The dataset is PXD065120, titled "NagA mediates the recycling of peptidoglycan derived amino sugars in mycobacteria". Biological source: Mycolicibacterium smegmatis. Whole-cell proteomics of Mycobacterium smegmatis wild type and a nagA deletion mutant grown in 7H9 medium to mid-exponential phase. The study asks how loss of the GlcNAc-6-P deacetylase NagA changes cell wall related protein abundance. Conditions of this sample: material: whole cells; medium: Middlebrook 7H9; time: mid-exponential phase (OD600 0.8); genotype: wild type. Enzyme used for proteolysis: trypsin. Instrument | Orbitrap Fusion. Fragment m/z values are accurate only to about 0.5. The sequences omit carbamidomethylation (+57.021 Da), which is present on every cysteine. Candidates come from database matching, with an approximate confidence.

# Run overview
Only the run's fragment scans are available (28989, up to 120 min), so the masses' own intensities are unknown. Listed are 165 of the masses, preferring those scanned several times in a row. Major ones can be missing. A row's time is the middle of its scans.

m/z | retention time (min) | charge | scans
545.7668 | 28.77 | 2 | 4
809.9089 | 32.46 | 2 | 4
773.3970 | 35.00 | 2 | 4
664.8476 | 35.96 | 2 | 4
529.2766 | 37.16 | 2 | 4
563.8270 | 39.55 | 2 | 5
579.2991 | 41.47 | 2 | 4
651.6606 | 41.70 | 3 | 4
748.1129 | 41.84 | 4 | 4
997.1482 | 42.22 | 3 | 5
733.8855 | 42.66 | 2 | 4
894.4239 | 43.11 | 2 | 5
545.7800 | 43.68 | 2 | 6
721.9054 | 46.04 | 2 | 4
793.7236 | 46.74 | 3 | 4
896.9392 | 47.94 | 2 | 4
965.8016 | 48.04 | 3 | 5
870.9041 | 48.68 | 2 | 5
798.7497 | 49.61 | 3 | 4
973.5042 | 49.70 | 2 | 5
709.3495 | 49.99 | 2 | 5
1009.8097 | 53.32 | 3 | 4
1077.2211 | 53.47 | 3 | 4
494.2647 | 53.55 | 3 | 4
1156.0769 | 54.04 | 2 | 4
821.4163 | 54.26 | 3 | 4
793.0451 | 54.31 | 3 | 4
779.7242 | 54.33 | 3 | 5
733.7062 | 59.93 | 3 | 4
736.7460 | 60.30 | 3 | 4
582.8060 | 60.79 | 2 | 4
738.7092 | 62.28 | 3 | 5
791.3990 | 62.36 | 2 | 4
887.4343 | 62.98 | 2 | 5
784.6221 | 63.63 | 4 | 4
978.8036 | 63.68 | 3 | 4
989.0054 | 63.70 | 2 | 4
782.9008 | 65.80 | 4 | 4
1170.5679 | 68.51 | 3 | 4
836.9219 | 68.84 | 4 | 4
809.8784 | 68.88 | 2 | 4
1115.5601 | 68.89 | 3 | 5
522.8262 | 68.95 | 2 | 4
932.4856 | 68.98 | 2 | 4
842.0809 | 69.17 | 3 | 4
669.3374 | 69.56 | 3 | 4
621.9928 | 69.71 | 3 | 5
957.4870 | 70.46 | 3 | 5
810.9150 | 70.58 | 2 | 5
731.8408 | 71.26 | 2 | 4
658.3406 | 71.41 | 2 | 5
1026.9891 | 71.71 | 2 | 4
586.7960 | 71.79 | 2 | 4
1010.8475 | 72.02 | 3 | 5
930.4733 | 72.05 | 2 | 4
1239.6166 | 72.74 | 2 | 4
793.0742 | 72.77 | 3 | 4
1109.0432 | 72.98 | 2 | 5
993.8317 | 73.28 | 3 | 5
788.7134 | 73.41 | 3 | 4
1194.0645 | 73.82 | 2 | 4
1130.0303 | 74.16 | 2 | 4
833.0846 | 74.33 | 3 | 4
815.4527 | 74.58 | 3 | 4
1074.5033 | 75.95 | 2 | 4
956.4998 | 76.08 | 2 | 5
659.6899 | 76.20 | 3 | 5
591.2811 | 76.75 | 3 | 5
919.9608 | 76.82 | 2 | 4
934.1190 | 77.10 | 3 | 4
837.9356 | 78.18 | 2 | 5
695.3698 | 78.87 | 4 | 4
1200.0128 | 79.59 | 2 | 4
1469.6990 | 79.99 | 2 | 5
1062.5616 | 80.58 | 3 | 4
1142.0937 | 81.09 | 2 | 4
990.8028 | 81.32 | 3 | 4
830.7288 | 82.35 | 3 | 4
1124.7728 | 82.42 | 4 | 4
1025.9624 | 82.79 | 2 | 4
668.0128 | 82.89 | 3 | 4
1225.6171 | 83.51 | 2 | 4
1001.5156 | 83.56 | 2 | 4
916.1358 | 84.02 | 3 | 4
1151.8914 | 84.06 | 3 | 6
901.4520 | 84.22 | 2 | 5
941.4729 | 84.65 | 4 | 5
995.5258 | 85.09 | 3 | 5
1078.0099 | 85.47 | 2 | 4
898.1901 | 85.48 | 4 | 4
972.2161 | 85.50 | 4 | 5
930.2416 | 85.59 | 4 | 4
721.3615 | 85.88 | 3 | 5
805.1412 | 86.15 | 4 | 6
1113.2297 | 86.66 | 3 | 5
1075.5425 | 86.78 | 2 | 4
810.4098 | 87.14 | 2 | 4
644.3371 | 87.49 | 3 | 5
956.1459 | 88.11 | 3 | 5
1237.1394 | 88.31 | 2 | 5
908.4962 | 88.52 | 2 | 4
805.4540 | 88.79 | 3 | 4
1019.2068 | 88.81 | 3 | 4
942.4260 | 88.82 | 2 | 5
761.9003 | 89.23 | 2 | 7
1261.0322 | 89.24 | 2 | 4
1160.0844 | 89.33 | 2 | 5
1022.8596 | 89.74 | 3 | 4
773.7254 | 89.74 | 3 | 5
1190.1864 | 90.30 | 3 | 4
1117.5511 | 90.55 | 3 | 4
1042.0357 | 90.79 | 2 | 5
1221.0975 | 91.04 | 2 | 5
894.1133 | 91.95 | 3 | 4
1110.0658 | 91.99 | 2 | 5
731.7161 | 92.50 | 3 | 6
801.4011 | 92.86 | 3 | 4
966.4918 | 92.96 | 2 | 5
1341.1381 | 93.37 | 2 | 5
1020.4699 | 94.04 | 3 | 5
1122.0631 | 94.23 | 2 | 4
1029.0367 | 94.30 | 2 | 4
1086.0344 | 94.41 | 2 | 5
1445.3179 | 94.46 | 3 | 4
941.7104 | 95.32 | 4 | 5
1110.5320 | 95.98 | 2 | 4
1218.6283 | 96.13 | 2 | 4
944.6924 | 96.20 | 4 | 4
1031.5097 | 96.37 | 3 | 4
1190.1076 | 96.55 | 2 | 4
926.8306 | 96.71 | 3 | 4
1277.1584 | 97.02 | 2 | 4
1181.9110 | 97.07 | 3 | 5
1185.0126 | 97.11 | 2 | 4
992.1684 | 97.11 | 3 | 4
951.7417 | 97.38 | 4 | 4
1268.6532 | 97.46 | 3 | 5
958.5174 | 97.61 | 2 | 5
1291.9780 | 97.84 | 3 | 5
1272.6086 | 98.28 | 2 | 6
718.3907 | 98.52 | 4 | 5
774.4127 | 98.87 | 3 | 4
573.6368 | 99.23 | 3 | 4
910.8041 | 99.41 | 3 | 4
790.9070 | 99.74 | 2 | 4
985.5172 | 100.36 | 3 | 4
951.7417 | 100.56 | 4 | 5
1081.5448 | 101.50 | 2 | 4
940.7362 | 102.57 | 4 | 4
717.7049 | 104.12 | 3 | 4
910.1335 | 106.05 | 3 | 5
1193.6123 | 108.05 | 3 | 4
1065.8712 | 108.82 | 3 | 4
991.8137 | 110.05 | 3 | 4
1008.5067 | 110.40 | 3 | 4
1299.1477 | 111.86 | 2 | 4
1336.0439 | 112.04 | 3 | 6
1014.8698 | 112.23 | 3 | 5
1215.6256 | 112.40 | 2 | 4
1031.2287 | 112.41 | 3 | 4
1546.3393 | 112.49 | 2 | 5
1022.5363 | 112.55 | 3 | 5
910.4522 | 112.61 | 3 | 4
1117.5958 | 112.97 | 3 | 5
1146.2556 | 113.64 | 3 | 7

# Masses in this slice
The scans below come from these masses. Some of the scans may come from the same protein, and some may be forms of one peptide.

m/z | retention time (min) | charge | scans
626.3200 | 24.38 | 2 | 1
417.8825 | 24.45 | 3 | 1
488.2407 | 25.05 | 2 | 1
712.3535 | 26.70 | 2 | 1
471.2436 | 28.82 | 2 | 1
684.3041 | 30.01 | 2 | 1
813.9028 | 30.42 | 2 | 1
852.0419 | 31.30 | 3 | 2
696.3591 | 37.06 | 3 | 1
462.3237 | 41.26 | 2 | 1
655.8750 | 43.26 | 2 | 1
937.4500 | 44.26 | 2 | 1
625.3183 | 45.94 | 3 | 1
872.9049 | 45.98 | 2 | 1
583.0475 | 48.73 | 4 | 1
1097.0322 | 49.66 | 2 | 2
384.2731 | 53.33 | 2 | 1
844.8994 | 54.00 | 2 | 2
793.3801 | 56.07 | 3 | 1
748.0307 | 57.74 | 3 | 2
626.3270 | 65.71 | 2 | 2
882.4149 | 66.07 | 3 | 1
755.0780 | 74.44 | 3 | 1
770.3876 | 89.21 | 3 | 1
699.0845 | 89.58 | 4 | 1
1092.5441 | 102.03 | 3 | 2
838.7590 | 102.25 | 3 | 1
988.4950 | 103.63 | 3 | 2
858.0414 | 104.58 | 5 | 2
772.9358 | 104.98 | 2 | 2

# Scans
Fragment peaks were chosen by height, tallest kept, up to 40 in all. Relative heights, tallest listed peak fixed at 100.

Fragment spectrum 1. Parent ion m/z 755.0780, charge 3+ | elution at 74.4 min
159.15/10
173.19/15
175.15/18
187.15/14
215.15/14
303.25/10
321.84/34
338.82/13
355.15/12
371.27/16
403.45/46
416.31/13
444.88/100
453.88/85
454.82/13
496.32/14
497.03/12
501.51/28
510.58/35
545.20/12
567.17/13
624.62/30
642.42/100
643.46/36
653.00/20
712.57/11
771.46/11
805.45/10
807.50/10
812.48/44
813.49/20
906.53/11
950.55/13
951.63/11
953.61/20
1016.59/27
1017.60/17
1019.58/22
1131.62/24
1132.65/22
Peak annotations:
175.15  y1
416.31  y3
545.20  y4
642.42  y5
321.84  y5++
812.48  y7
1016.59  y9
1131.62  y10
215.15  b2
371.27  b3
303.25  b5++
338.82  b6++
805.45  b7
403.45  b7++
906.53  b8
453.88  b8++
1019.58  b9
510.58  b9++
567.17  b10++
624.62  b11++
653.00  b12++
187.15  a2
643.46  y5 13C
813.49  y7 13C
1017.60  y9 13C
Possible identities:
1. TLRPHAETLIDGFGIPEQLR 0.99
From: acyl-CoA oxidase (MSMEG_4474, A0R0Q9)

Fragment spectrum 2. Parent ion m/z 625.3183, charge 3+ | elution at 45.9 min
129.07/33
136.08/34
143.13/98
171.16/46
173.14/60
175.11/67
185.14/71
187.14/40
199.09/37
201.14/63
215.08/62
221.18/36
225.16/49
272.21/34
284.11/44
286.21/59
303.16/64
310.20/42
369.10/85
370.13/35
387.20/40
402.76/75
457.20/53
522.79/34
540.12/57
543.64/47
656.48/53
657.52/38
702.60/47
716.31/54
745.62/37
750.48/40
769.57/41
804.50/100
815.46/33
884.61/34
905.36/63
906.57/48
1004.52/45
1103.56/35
Peak annotations:
175.11  y1
272.21  y2
369.10  y3
804.50  y7
905.36  y8
1004.52  y9
1103.56  y10
187.14  b2
Possible identities:
1. EGDLADGIVVTPSHNPPR 0.99
From: Phosphoglucomutase, alpha-D-glucose phosphate-specific (pgm, A0QUA6)

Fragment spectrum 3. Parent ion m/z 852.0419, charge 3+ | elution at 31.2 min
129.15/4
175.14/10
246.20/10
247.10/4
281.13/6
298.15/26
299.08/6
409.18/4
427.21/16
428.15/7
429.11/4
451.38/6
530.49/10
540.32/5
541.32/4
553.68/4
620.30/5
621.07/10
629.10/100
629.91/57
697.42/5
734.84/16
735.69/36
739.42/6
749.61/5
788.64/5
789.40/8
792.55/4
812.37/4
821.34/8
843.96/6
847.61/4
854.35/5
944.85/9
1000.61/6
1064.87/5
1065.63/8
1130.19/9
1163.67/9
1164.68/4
Peak annotations:
175.14  y1
246.20  y2
451.38  y7++
629.10  y10++
734.84  y12++
792.55  y13++
1064.87  y18++
298.15  b2
427.21  b3
540.32  b4
409.18  b3-H2O
Possible identities:
1. CHELQTSDDPDPEEQRELEAR 0.99
From: acyl-CoA oxidase (MSMEG_4474, A0R0Q9)

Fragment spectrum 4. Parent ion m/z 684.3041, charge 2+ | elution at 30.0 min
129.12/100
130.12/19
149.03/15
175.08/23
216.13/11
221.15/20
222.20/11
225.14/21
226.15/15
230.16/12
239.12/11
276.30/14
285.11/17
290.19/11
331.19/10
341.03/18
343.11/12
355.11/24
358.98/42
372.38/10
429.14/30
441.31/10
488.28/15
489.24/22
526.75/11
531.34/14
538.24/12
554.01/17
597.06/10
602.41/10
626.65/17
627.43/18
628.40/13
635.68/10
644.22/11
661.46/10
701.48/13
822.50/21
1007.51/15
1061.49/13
Peak annotations:
175.08  y1
489.24  y4
602.41  y5
822.50  y7
1007.51  y10
343.11  b3-H2O
1061.49  b11-H2O
Possible identities:
1. EACGGAGYLAENR 0.90
From: acyl-CoA oxidase (MSMEG_4474, A0R0Q9)

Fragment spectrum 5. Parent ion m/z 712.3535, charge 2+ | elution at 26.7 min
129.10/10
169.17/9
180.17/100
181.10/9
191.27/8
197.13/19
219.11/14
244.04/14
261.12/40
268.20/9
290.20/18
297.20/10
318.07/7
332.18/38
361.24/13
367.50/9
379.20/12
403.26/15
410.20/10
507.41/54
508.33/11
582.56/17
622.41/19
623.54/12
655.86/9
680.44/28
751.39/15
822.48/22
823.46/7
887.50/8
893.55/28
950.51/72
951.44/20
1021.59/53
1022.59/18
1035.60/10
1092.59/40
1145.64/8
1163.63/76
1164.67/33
Peak annotations:
507.41  y4
622.41  y5
751.39  y6
822.48  y7
893.55  y8
950.51  y9
1021.59  y10
1092.59  y11
1163.63  y12
582.56  y12++
655.86  y13++
261.12  b2
332.18  b3
403.26  b4
129.10  y1-H2O
1145.64  y12-H2O
508.33  y4 13C
823.46  y7 13C
951.44  y9 13C
1022.59  y10 13C
1164.67  y12 13C
Possible identities:
1. IM(+15.99)AAAGAAEDGFRK 0.99
From: acyl-CoA oxidase (MSMEG_4474, A0R0Q9)

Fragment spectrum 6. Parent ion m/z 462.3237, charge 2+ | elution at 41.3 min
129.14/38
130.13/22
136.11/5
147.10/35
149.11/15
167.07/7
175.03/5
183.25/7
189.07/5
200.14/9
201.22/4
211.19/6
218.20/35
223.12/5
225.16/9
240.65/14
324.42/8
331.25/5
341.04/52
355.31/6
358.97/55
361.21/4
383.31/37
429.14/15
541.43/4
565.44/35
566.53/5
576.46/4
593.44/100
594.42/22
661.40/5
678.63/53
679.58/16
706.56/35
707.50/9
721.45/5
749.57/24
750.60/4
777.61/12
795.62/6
Peak annotations:
147.10  y1
218.20  y2
331.25  y3
541.43  y5
383.31  b3
240.65  b4++
593.44  b5
706.56  b6
777.61  b7
200.14  y2-H2O
576.46  b5-NH3
129.14  a1
355.31  a3
749.57  a7 or y7-H2O
594.42  b5 13C
707.50  b6 13C
Possible identities:
1. RLLPLIAK 0.99
From: acyl-CoA oxidase (MSMEG_4474, A0R0Q9)

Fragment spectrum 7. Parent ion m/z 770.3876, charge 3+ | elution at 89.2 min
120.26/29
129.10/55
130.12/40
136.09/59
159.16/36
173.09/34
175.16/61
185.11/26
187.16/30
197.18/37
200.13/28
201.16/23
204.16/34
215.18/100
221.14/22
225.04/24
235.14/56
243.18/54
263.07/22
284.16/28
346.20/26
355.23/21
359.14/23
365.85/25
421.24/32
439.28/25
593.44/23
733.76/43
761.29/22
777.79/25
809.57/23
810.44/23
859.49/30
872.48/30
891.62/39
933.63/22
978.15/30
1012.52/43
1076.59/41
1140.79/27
Peak annotations:
175.16  y1
872.48  y7
1076.59  y9
891.62  y15++
243.18  b2
346.20  b6++
225.04  b2-H2O
859.49  b8-H2O
215.18  a2
439.28  b4-H2O or b8++
136.09  Y immonium
159.16  W immonium
Possible identities:
1. ELLTAYADDIKGM(+15.99)SPVEWVR 0.90
From: acyl-CoA oxidase (MSMEG_4474, A0R0Q9)

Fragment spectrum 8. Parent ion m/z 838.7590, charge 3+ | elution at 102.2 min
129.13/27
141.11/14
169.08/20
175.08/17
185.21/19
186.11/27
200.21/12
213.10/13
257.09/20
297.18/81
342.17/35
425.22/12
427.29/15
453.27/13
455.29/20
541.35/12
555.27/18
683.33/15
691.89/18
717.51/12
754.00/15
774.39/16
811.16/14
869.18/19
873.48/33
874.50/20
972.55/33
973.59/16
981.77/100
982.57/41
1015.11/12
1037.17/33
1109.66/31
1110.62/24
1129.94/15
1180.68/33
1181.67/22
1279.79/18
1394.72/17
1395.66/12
Peak annotations:
175.08  y1
774.39  y6
873.48  y7
972.55  y8
1109.66  y9
555.27  y9++
1180.68  y10
1279.79  y11
427.29  y11+++
1394.72  y12
811.16  y14++
541.35  y14+++
981.77  y17++
1129.94  y20++
129.13  b2
257.09  b3
425.22  b5
213.10  b5++
874.50  y7 13C
973.59  y8 13C
1110.62  y9 13C
1181.67  y10 13C
1395.66  y12 13C
Possible identities:
1. AGQPAQPEDLIDVAHVVTAYYTR 0.99
From: Phosphoglucomutase, alpha-D-glucose phosphate-specific (pgm, A0QUA6)

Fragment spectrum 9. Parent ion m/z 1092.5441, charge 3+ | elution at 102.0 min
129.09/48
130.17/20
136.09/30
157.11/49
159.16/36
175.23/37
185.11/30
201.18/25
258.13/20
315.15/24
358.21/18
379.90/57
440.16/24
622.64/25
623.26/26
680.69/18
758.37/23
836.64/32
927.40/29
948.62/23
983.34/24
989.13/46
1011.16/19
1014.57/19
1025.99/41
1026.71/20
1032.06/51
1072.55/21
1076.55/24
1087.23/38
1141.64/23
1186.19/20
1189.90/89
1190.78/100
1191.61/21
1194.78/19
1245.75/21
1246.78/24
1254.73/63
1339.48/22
Peak annotations:
175.23  y1
758.37  y6
379.90  y6++
623.26  y10++
680.69  y11++
983.34  y17++
1076.55  y18++
1189.90  y20++
185.11  b2
358.21  y3-NH3
157.11  a2 or y1-H2O
159.16  W immonium
Possible identities:
1. AIQGETGIKPEWAAESFTDLEEDVRQSLR 0.90
From: Beta-carbonic anhydrase 1 (MSMEI_4858, I7G6I0)

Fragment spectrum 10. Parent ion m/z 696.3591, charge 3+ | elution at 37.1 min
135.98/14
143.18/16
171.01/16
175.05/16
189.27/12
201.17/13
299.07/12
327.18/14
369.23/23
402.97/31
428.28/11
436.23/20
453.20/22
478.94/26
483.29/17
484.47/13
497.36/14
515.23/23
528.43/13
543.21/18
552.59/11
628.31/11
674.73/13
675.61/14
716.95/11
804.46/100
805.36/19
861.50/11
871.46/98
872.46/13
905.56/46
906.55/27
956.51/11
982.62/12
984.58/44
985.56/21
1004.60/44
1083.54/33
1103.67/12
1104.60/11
Against scan 2, the neutral mass is about 213.12 Da heavier. Shared peaks include that scan's y1, y3, y7, y8, y9 and y10.
Peak annotations:
175.05  y1
369.23  y3
483.29  y4
804.46  y7
402.97  y7++
905.56  y8
453.20  y8++
1004.60  y9
1103.67  y10
552.59  y10++
515.23  b5
628.31  b6
871.46  b9
436.23  b9++
984.58  b10
1083.54  b11
805.36  y7 13C
872.46  b9 13C
906.55  y8 13C
985.56  b10 13C
Possible identities:
1. GREGDLADGIVVTPSHNPPR 0.99
From: Phosphoglucomutase, alpha-D-glucose phosphate-specific (pgm, A0QUA6)

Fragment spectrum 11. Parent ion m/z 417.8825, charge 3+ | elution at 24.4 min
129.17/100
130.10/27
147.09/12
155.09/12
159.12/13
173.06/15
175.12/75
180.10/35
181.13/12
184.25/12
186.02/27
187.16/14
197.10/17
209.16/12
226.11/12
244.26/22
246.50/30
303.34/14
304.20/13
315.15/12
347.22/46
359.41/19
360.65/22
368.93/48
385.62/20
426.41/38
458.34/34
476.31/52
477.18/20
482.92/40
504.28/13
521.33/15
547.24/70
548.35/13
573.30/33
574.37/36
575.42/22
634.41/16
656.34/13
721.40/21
Peak annotations:
175.12  y1
347.22  y3
476.31  y4
547.24  y5
244.26  b2
634.41  b6
226.11  b2-H2O
477.18  y4 13C
548.35  y5 13C
Possible identities:
1. KDYIGGAAETAR 0.99
From: acyl-CoA oxidase (MSMEG_4474, A0R0Q9)

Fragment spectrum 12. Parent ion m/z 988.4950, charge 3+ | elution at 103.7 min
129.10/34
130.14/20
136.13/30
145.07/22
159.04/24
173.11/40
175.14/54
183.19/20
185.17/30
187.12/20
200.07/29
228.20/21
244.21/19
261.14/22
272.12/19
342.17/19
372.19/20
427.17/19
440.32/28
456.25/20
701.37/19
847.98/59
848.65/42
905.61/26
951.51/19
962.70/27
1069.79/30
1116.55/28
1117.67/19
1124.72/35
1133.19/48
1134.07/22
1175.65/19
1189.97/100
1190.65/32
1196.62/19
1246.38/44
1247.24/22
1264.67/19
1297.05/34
Peak annotations:
175.14  y1
951.51  y8
847.98  y14++
905.61  y15++
1133.19  y19++
1189.97  y20++
1246.38  y21++
1297.05  y22++
173.11  b2
244.21  b3
372.19  b4
1264.67  b23++
272.12  y2-NH3
456.25  b5-NH3
145.07  a2 or y2++
Possible identities:
1. TAAQTIIQTILDTRQDNEEEGSLFNR 0.90
From: acyl-CoA oxidase (MSMEG_4474, A0R0Q9)

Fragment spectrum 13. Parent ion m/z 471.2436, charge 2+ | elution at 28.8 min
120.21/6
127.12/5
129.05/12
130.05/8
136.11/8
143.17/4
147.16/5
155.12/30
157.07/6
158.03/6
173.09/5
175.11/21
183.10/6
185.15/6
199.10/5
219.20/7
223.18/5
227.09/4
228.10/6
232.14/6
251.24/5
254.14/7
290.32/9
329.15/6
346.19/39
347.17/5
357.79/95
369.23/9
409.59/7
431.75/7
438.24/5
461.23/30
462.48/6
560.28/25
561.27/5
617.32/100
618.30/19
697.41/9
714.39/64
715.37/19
Peak annotations:
175.11  y1
232.14  y2
346.19  y3
461.23  y4
560.28  y5
617.32  y6
714.39  y7
357.79  y7++
228.10  b3
157.07  y1-H2O
158.03  y1-NH3
329.15  y3-NH3
697.41  y7-NH3
561.27  y5 13C
618.30  y6 13C
715.37  y7 13C
Possible identities:
1. GGLPGVDNGR 0.99
From: acyl-CoA oxidase (MSMEG_4474, A0R0Q9)

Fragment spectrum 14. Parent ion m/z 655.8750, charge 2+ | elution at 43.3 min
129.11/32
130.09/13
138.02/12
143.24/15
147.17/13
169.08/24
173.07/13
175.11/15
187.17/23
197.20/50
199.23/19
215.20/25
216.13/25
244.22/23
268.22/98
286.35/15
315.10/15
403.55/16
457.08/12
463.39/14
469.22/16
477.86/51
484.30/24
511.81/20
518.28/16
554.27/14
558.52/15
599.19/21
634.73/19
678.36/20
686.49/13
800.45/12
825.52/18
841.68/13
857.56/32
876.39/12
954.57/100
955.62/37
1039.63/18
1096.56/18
Peak annotations:
147.17  y1
558.52  y6
686.49  y8
800.45  y9
857.56  y10
954.57  y11
477.86  y11++
1096.56  y13
215.20  b2
286.35  b3
129.11  y1-H2O
197.20  b2-H2O
268.22  b3-H2O
187.17  a2
955.62  y11 13C
Possible identities:
1. LTAAPGNGAALGGLK 0.99
From: Phosphoglucomutase, alpha-D-glucose phosphate-specific (pgm, A0QUA6)

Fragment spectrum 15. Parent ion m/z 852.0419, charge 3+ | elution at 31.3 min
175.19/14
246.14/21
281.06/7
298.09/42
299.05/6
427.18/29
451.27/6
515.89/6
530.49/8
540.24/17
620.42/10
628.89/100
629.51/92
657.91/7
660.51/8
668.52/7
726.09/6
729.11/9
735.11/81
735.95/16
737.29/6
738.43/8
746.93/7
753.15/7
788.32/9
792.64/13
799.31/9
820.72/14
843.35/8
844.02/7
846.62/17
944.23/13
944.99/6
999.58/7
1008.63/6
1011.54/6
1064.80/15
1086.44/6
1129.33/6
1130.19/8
The same precursor as scan 3 and at about the same time. Recurring here: scan 3's b4, y1, y2, y7++, y10++, y12++, y13++ and y18++.
Peak annotations:
175.19  y1
246.14  y2
451.27  y7++
515.89  y8++
628.89  y10++
735.11  y12++
792.64  y13++
944.23  y16++
1064.80  y18++
1129.33  y19++
753.15  y19+++
298.09  b2
427.18  b3
540.24  b4
1086.44  b9
726.09  y12-H2O++
Possible identities:
1. CHELQTSDDPDPEEQRELEAR 0.99
From: acyl-CoA oxidase (MSMEG_4474, A0R0Q9)

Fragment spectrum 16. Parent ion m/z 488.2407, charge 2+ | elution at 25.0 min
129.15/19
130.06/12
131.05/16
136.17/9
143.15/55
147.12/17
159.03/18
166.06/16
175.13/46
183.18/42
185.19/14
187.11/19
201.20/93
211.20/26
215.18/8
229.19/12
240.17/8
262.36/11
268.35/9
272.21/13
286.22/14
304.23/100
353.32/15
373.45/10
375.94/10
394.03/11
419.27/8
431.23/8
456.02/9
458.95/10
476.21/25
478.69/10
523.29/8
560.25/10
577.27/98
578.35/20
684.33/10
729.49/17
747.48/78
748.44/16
Peak annotations:
175.13  y1
304.23  y2
419.27  y3
476.21  y4
577.27  y5
747.48  y7
229.19  b2
286.22  b3
560.25  y5-NH3
211.20  b2-H2O
201.20  a2
578.35  y5 13C
748.44  y7 13C
Possible identities:
1. EVGITGDER 0.99
From: Long-chain-fatty-acid--CoA ligase FadD13 (fadD14, I7FJU1)

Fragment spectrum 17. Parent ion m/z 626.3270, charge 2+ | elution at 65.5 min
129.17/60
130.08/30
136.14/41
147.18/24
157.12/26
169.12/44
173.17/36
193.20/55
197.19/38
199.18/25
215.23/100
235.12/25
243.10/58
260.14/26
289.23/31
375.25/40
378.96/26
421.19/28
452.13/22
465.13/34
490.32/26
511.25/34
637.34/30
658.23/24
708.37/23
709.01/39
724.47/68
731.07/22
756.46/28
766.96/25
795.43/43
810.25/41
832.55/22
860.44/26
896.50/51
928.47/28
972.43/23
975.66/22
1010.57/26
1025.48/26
Peak annotations:
147.18  y1
260.14  y2
375.25  y3
490.32  y4
724.47  y6
795.43  y7
896.50  y8
243.10  b2
129.17  y1-H2O
215.23  a2
136.14  Y immonium
Possible identities:
1. ELLTAYADDIK 0.99
From: acyl-CoA oxidase (MSMEG_4474, A0R0Q9)

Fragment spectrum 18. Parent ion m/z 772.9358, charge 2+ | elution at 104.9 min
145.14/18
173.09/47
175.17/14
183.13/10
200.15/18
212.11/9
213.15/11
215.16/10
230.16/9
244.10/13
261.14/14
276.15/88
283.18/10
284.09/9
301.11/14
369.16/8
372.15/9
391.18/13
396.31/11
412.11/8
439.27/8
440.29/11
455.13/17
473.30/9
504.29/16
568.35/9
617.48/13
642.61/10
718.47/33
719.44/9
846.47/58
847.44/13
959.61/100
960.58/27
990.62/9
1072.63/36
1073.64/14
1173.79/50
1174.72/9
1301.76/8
Relative to scan 12, the neutral mass is about 1418.61 Da lighter. Shared peaks include that scan's b2, b3, b4 and y1.
Peak annotations:
175.17  y1
276.15  y2
391.18  y3
504.29  y4
617.48  y5
718.47  y6
846.47  y7
959.61  y8
1072.63  y9
1173.79  y10
1301.76  y11
173.09  b2
244.10  b3
372.15  b4
473.30  b5
642.61  y11-H2O++
455.13  b5-H2O
568.35  b6-H2O
145.14  a2
719.44  y6 13C
847.44  y7 13C
960.58  y8 13C
1073.64  y9 13C
1174.72  y10 13C
Possible identities:
1. TAAQTIIQTILDTR 0.99
From: acyl-CoA oxidase (MSMEG_4474, A0R0Q9)

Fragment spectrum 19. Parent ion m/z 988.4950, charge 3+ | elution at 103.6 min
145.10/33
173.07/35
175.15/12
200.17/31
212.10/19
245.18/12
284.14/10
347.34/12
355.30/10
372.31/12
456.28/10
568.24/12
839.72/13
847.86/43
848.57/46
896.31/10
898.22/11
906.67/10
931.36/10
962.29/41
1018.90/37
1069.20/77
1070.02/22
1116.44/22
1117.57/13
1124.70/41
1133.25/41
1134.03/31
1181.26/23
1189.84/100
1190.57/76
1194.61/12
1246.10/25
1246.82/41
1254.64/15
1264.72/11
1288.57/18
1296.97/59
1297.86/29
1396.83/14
Same precursor as scan 12 and at about the same time. The peaks in common include scan 12's b4, b23++, y1, y14++, y19++, y20++, y21++ and y22++.
Peak annotations:
175.15  y1
347.34  y6++
1194.61  y10
847.86  y14++
962.29  y16++
1018.90  y17++
1069.20  y18++
1133.25  y19++
1189.84  y20++
1246.10  y21++
1296.97  y22++
931.36  y24+++
173.07  b2
372.31  b4
1264.72  b23++
896.31  y15-H2O++
456.28  b5-NH3
568.24  b6-H2O
145.10  a2
Possible identities:
1. TAAQTIIQTILDTRQDNEEEGSLFNR 0.99
From: acyl-CoA oxidase (MSMEG_4474, A0R0Q9)

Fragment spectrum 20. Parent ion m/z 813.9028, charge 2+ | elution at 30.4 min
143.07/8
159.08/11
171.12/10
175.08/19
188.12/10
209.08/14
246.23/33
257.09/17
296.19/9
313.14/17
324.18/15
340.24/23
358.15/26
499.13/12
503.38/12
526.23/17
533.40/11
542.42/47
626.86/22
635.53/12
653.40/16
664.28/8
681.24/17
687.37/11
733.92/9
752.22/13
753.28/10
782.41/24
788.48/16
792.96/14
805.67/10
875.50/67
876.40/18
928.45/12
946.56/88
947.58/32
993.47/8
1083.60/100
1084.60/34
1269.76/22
Peak annotations:
175.08  y1
246.23  y2
503.38  y4
687.37  y6
788.48  y7
875.50  y8
946.56  y9
1083.60  y10
542.42  y10++
1269.76  y11
635.53  y11++
143.07  b2
257.09  b3
358.15  b4
681.24  b6
752.22  b7
928.45  y9-H2O
340.24  b4-H2O
526.23  b5-H2O
664.28  b6-NH3
993.47  b10-H2O
653.40  a6
159.08  W immonium
876.40  y8 13C
947.58  y9 13C
1084.60  y10 13C
Possible identities:
1. AANTWHASTAIQEAR 0.99
From: acyl-CoA oxidase (MSMEG_4474, A0R0Q9)

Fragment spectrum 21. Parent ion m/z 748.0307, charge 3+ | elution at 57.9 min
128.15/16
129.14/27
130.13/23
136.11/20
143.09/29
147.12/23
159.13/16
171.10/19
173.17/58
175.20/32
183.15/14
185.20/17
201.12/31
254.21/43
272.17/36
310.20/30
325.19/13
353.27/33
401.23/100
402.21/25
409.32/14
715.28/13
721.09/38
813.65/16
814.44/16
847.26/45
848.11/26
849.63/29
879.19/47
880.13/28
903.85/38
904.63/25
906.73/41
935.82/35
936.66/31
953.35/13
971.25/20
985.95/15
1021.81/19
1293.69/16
Peak annotations:
147.12  y1
310.20  y2
409.32  y3
1293.69  y12
721.09  y13++
849.63  y15++
906.73  y16++
971.25  y17++
1021.81  y18++
715.28  y19+++
201.12  b2
129.14  y1-H2O
183.15  b2-H2O
173.17  a2
136.11  Y immonium
159.13  W immonium
Possible identities:
1. VTTENAWFAARPSGTEDVYK 0.99
From: Phosphoglucomutase, alpha-D-glucose phosphate-specific (pgm, A0QUA6)

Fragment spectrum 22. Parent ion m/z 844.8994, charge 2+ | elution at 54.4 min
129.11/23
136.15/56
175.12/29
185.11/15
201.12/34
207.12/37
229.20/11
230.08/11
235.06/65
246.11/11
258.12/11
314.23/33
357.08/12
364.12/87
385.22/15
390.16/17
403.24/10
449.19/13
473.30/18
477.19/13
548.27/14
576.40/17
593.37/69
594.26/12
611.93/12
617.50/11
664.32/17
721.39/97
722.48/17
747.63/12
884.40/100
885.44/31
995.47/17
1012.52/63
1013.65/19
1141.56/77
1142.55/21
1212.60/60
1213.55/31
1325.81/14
Peak annotations:
175.12  y1
246.11  y2
593.37  y5
664.32  y6
721.39  y7
884.40  y8
1012.52  y9
1141.56  y10
1212.60  y11
1325.81  y12
235.06  b2
364.12  b3
477.19  b4
548.27  b5
229.20  y2-NH3
995.47  y9-NH3
207.12  a2
449.19  a4
594.26  y5 13C
722.48  y7 13C
885.44  y8 13C
1013.65  y9 13C
1142.55  y10 13C
1213.55  y11 13C
Possible identities:
1. YAELAEQYGAPSYAR 0.99
From: Phosphoglucomutase, alpha-D-glucose phosphate-specific (pgm, A0QUA6)

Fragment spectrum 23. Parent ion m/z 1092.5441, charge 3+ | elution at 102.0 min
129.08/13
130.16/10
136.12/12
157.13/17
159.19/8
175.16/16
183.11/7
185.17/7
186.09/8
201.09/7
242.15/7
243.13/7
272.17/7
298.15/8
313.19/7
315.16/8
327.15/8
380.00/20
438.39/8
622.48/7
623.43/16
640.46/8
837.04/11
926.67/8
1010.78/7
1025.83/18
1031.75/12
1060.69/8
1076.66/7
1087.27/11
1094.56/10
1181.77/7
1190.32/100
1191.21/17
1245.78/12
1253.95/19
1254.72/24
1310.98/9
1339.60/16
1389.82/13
Same precursor as scan 9 and at about the same time. The peaks in common include scan 9's b2, y1, y6++ and y18++.
Peak annotations:
175.16  y1
380.00  y6++
1076.66  y18++
1253.95  y21++
926.67  y24+++
185.17  b2
313.19  b3
640.46  b7-NH3
157.13  a2 or y1-H2O
159.19  W immonium
Possible identities:
1. AIQGETGIKPEWAAESFTDLEEDVRQSLR 0.90
From: Beta-carbonic anhydrase 1 (MSMEI_4858, I7G6I0)

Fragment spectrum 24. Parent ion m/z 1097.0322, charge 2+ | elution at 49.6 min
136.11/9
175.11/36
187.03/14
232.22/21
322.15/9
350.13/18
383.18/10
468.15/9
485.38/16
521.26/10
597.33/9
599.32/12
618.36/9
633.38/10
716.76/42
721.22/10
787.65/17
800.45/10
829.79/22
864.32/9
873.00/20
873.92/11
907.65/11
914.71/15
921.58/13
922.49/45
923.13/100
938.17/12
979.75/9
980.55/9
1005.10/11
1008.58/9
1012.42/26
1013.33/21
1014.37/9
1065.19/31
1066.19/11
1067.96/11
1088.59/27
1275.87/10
Peak annotations:
175.11  y1
485.38  y4
599.32  y5
716.76  y13++
873.00  y16++
922.49  y17++
350.13  b3
633.38  b6
921.58  y8-NH3
1008.58  y9-NH3
322.15  a3
Possible identities:
1. YADVSPEGVYSSPIENPGRR 0.99
From: acyl-CoA oxidase (MSMEG_4474, A0R0Q9)

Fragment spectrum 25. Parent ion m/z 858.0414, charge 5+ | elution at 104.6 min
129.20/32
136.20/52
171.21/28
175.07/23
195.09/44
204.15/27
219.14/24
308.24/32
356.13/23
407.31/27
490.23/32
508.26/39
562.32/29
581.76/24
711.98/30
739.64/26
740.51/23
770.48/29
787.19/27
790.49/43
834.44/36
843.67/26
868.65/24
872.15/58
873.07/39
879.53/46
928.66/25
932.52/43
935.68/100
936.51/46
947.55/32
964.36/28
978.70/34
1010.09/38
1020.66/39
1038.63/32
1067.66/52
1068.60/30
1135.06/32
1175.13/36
Peak annotations:
204.15  y2
562.32  y6
790.49  y14++
872.15  y15++
928.66  y16++
1010.09  y17++
1067.66  y18++
195.09  b2
308.24  b3
407.31  b4
508.26  b5
834.44  b9
947.55  b10
843.67  b16++
935.68  b18++
1020.66  b20++
1135.06  b22++
129.20  y1-H2O
770.48  y8-NH3
136.20  Y immonium
Possible identities:
1. HGIVTPDGGLLNPNHYLAVAIDYLYTHRPDWPQSTAVGK 0.99
From: Phosphoglucomutase, alpha-D-glucose phosphate-specific (pgm, A0QUA6)

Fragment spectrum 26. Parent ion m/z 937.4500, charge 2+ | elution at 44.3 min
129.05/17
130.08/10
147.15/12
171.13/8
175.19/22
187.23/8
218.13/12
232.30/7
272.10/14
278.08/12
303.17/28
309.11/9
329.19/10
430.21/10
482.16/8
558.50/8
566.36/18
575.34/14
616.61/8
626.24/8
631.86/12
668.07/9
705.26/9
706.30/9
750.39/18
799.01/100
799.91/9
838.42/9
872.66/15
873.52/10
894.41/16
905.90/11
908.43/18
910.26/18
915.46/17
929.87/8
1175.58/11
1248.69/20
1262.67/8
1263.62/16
Peak annotations:
147.15  y1
218.13  y2
430.21  y4
616.61  y13++
750.39  y16++
799.01  y17++
278.08  b2
129.05  y1-H2O
626.24  b6-NH3
Possible identities:
1. YNPPNGGPADSDATSVIAK 0.90
From: Phosphoglucomutase, alpha-D-glucose phosphate-specific (pgm, A0QUA6)

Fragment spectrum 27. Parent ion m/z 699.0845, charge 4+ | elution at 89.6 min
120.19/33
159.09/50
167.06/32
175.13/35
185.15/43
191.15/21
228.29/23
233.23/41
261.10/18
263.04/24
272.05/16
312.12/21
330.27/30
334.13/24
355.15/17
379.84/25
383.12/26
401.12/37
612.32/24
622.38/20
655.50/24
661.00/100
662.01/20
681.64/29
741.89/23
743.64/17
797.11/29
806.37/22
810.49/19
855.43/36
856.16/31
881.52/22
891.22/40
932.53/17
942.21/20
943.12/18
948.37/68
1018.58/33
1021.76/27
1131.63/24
Peak annotations:
175.13  y1
810.49  y7
881.52  y8
1018.58  y9
1131.63  y10
741.89  y13++
806.37  y14++
855.43  y15++
891.22  y16++
948.37  y17++
1021.76  y18++
681.64  y18+++
743.64  y20+++
261.10  b2
272.05  y2-H2O
797.11  y14-H2O++
330.27  b3-H2O
401.12  b4-H2O
233.23  a2
120.19  F immonium
Possible identities:
1. EMSAFDAFNAVQDHVLHAAQAHIDR 0.99
From: acyl-CoA oxidase (MSMEG_4474, A0R0Q9)

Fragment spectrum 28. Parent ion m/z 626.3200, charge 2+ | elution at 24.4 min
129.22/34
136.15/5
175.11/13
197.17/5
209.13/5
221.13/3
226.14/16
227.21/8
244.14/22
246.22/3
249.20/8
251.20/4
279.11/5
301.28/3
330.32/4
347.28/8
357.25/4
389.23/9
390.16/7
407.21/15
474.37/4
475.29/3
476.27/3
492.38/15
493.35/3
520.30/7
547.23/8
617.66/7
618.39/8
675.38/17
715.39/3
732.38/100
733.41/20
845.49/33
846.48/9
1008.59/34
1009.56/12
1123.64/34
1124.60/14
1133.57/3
Same neutral mass as scan 11, in a different charge state and at about the same time. The peaks in common include scan 11's b2, y1, y3, y4 and y5.
Peak annotations:
175.11  y1
246.22  y2
347.28  y3
476.27  y4
547.23  y5
618.39  y6
675.38  y7
732.38  y8
845.49  y9
1008.59  y10
1123.64  y11
244.14  b2
407.21  b3
520.30  b4
330.32  y3-NH3
715.39  y8-NH3
226.14  b2-H2O
389.23  b3-H2O
492.38  a4
136.15  Y immonium
733.41  y8 13C
846.48  y9 13C
1009.56  y10 13C
1124.60  y11 13C
Possible identities:
1. KDYIGGAAETAR 0.99
From: acyl-CoA oxidase (MSMEG_4474, A0R0Q9)

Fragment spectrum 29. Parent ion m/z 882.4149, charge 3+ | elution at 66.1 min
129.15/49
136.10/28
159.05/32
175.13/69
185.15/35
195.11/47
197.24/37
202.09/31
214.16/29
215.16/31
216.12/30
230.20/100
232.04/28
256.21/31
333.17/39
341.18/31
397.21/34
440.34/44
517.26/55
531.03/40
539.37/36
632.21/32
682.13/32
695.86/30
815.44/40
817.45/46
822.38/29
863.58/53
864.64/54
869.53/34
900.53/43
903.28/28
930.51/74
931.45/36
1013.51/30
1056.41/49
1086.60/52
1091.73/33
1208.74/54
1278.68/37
Peak annotations:
175.13  y1
440.34  y3
539.37  y4
815.44  y6
930.51  y7
1056.41  y17++
1091.73  y18++
1208.74  y20++
230.20  b2
632.21  b6
517.26  b5-H2O
202.09  a2
136.10  Y immonium
931.45  y7 13C
Possible identities:
1. TQFSAPDDEHEVVIM(+15.99)DYLVHQR 0.90
From: acyl-CoA oxidase (MSMEG_4474, A0R0Q9)

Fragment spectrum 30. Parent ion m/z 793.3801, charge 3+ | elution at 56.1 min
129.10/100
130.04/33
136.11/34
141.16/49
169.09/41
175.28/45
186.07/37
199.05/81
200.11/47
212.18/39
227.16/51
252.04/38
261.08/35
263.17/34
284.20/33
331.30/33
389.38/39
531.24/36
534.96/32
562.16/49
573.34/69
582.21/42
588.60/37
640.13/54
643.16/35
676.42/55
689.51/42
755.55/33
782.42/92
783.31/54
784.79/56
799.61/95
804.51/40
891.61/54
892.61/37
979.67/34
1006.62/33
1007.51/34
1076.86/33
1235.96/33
Peak annotations:
331.30  y3
689.51  y7
804.51  y8
891.61  y9
1006.62  y10
782.42  b7
129.10  y1-H2O
136.11  Y immonium
783.31  b7 13C
892.61  y9 13C
Possible identities:
1. DGGFKYNPPNGGPADSDATSVIAK 0.90
From: Phosphoglucomutase, alpha-D-glucose phosphate-specific (pgm, A0QUA6)

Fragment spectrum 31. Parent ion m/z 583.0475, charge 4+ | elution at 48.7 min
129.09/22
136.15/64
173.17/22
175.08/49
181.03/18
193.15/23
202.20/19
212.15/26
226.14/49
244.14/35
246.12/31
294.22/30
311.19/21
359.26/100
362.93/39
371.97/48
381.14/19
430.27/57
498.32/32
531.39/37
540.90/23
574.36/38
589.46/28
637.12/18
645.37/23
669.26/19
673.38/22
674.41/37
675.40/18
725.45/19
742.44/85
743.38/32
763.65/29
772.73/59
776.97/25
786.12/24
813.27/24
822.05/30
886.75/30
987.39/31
Peak annotations:
175.08  y1
246.12  y2
359.26  y3
430.27  y4
531.39  y5
645.37  y6
742.44  y7
371.97  y7++
772.73  y13++
822.05  y14++
886.75  y15++
987.39  y17++
244.14  b2
725.45  y7-NH3
763.65  y13-H2O++
226.14  b2-H2O
669.26  b6-H2O
136.15  Y immonium
743.38  y7 13C
Possible identities:
1. ENLSNEVFRPHYTPNTAIAR 0.99
From: acyl-CoA oxidase (MSMEG_4474, A0R0Q9)

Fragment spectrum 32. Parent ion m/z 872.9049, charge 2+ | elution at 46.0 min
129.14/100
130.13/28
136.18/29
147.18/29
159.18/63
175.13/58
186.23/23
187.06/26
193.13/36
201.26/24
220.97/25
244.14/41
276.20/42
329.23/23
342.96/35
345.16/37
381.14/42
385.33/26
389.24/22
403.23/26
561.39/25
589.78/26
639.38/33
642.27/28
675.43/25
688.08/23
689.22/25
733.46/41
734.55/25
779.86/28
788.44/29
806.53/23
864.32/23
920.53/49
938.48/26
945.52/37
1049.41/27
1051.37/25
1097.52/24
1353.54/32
Peak annotations:
147.18  y1
381.14  y3
639.38  y5
938.48  y8
779.86  y13++
187.06  b2
403.23  b4
129.14  y1-H2O
201.26  y2-NH3
385.33  b4-H2O
159.18  a2
136.18  Y immonium
Possible identities:
1. SVTDQYLANNEEYAK 0.99
From: Beta-carbonic anhydrase 1 (MSMEI_4858, I7G6I0)

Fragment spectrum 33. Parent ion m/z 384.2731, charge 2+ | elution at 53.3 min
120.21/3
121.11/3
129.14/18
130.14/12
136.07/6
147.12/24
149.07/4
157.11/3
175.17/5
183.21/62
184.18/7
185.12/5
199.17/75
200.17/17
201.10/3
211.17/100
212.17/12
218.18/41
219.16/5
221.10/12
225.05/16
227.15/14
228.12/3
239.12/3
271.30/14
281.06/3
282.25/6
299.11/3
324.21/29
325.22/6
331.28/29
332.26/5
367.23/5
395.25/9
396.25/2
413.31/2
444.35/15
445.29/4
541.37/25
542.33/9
Against scan 6, the neutral mass is about 156.10 Da lighter. Recurring here: scan 6's y1, y2, y3 and y5. Moved by the same mass: that scan's b3 to 227.15 (b2 here).
Peak annotations:
147.12  y1
218.18  y2
331.28  y3
444.35  y4
541.37  y5
271.30  y5++
227.15  b2
324.21  b3
129.14  y1-H2O
199.17  a2
445.29  y4 13C
542.33  y5 13C
Possible identities:
1. LLPLIAK 0.99
From: acyl-CoA oxidase (MSMEG_4474, A0R0Q9)

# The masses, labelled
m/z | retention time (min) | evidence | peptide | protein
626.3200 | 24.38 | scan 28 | KDYIGGAAETAR | acyl-CoA oxidase (A0R0Q9)
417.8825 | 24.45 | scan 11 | KDYIGGAAETAR | acyl-CoA oxidase (A0R0Q9)
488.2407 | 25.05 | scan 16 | EVGITGDER | fadD14
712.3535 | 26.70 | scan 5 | IM(+15.99)AAAGAAEDGFRK | acyl-CoA oxidase (A0R0Q9)
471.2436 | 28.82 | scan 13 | GGLPGVDNGR | acyl-CoA oxidase (A0R0Q9)
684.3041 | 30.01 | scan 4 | EACGGAGYLAENR | acyl-CoA oxidase (A0R0Q9)
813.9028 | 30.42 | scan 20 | AANTWHASTAIQEAR | acyl-CoA oxidase (A0R0Q9)
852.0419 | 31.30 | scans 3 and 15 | CHELQTSDDPDPEEQRELEAR | acyl-CoA oxidase (A0R0Q9)
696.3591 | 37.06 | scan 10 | GREGDLADGIVVTPSHNPPR | pgm
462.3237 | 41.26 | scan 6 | RLLPLIAK | acyl-CoA oxidase (A0R0Q9)
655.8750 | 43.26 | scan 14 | LTAAPGNGAALGGLK | pgm
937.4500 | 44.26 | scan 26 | YNPPNGGPADSDATSVIAK | pgm
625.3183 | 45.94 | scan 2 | EGDLADGIVVTPSHNPPR | pgm
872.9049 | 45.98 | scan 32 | SVTDQYLANNEEYAK | Beta-carbonic anhydrase 1 (I7G6I0)
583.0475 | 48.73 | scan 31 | ENLSNEVFRPHYTPNTAIAR | acyl-CoA oxidase (A0R0Q9)
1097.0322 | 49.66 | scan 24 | YADVSPEGVYSSPIENPGRR | acyl-CoA oxidase (A0R0Q9)
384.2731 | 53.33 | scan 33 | LLPLIAK | acyl-CoA oxidase (A0R0Q9)
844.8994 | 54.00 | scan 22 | YAELAEQYGAPSYAR | pgm
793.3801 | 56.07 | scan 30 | DGGFKYNPPNGGPADSDATSVIAK | pgm
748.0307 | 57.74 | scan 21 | VTTENAWFAARPSGTEDVYK | pgm
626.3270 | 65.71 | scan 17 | ELLTAYADDIK | acyl-CoA oxidase (A0R0Q9)
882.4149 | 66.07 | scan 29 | TQFSAPDDEHEVVIM(+15.99)DYLVHQR | acyl-CoA oxidase (A0R0Q9)
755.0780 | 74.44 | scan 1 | TLRPHAETLIDGFGIPEQLR | acyl-CoA oxidase (A0R0Q9)
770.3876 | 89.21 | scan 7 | ELLTAYADDIKGM(+15.99)SPVEWVR | acyl-CoA oxidase (A0R0Q9)
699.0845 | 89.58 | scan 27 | EMSAFDAFNAVQDHVLHAAQAHIDR | acyl-CoA oxidase (A0R0Q9)
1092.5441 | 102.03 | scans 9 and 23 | AIQGETGIKPEWAAESFTDLEEDVRQSLR | Beta-carbonic anhydrase 1 (I7G6I0)
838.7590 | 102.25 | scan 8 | AGQPAQPEDLIDVAHVVTAYYTR | pgm
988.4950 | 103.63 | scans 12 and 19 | TAAQTIIQTILDTRQDNEEEGSLFNR | acyl-CoA oxidase (A0R0Q9)
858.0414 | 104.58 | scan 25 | HGIVTPDGGLLNPNHYLAVAIDYLYTHRPDWPQSTAVGK | pgm
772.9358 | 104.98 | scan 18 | TAAQTIIQTILDTR | acyl-CoA oxidase (A0R0Q9)

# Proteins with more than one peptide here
- Scans 1, 3, 4, 5, 6, 7, 11, 12, 13, 15, 17, 18, 19, 20, 24, 27, 28, 29, 31 and 33: 17 peptides of acyl-CoA oxidase (MSMEG_4474, A0R0Q9). These scans cover residues 25-44, 53-66, 169-180, 225-234, 251-270, 308-337, 352-372, 378-405, 433-452, 466-491, 519-543 and 608-627 of its 640 residues.
- Scans 2, 8, 10, 14, 21, 22, 25, 26 and 30: 9 peptides of Phosphoglucomutase, alpha-D-glucose phosphate-specific (pgm, A0QUA6). These scans cover residues 7-29, 133-176, 309-347, 433-447 and 482-516 of its 544 residues.
- Scans 9, 23 and 32: 2 peptides of Beta-carbonic anhydrase 1 (MSMEI_4858, I7G6I0). These scans cover residues 2-16 and 104-132 of its 163 residues.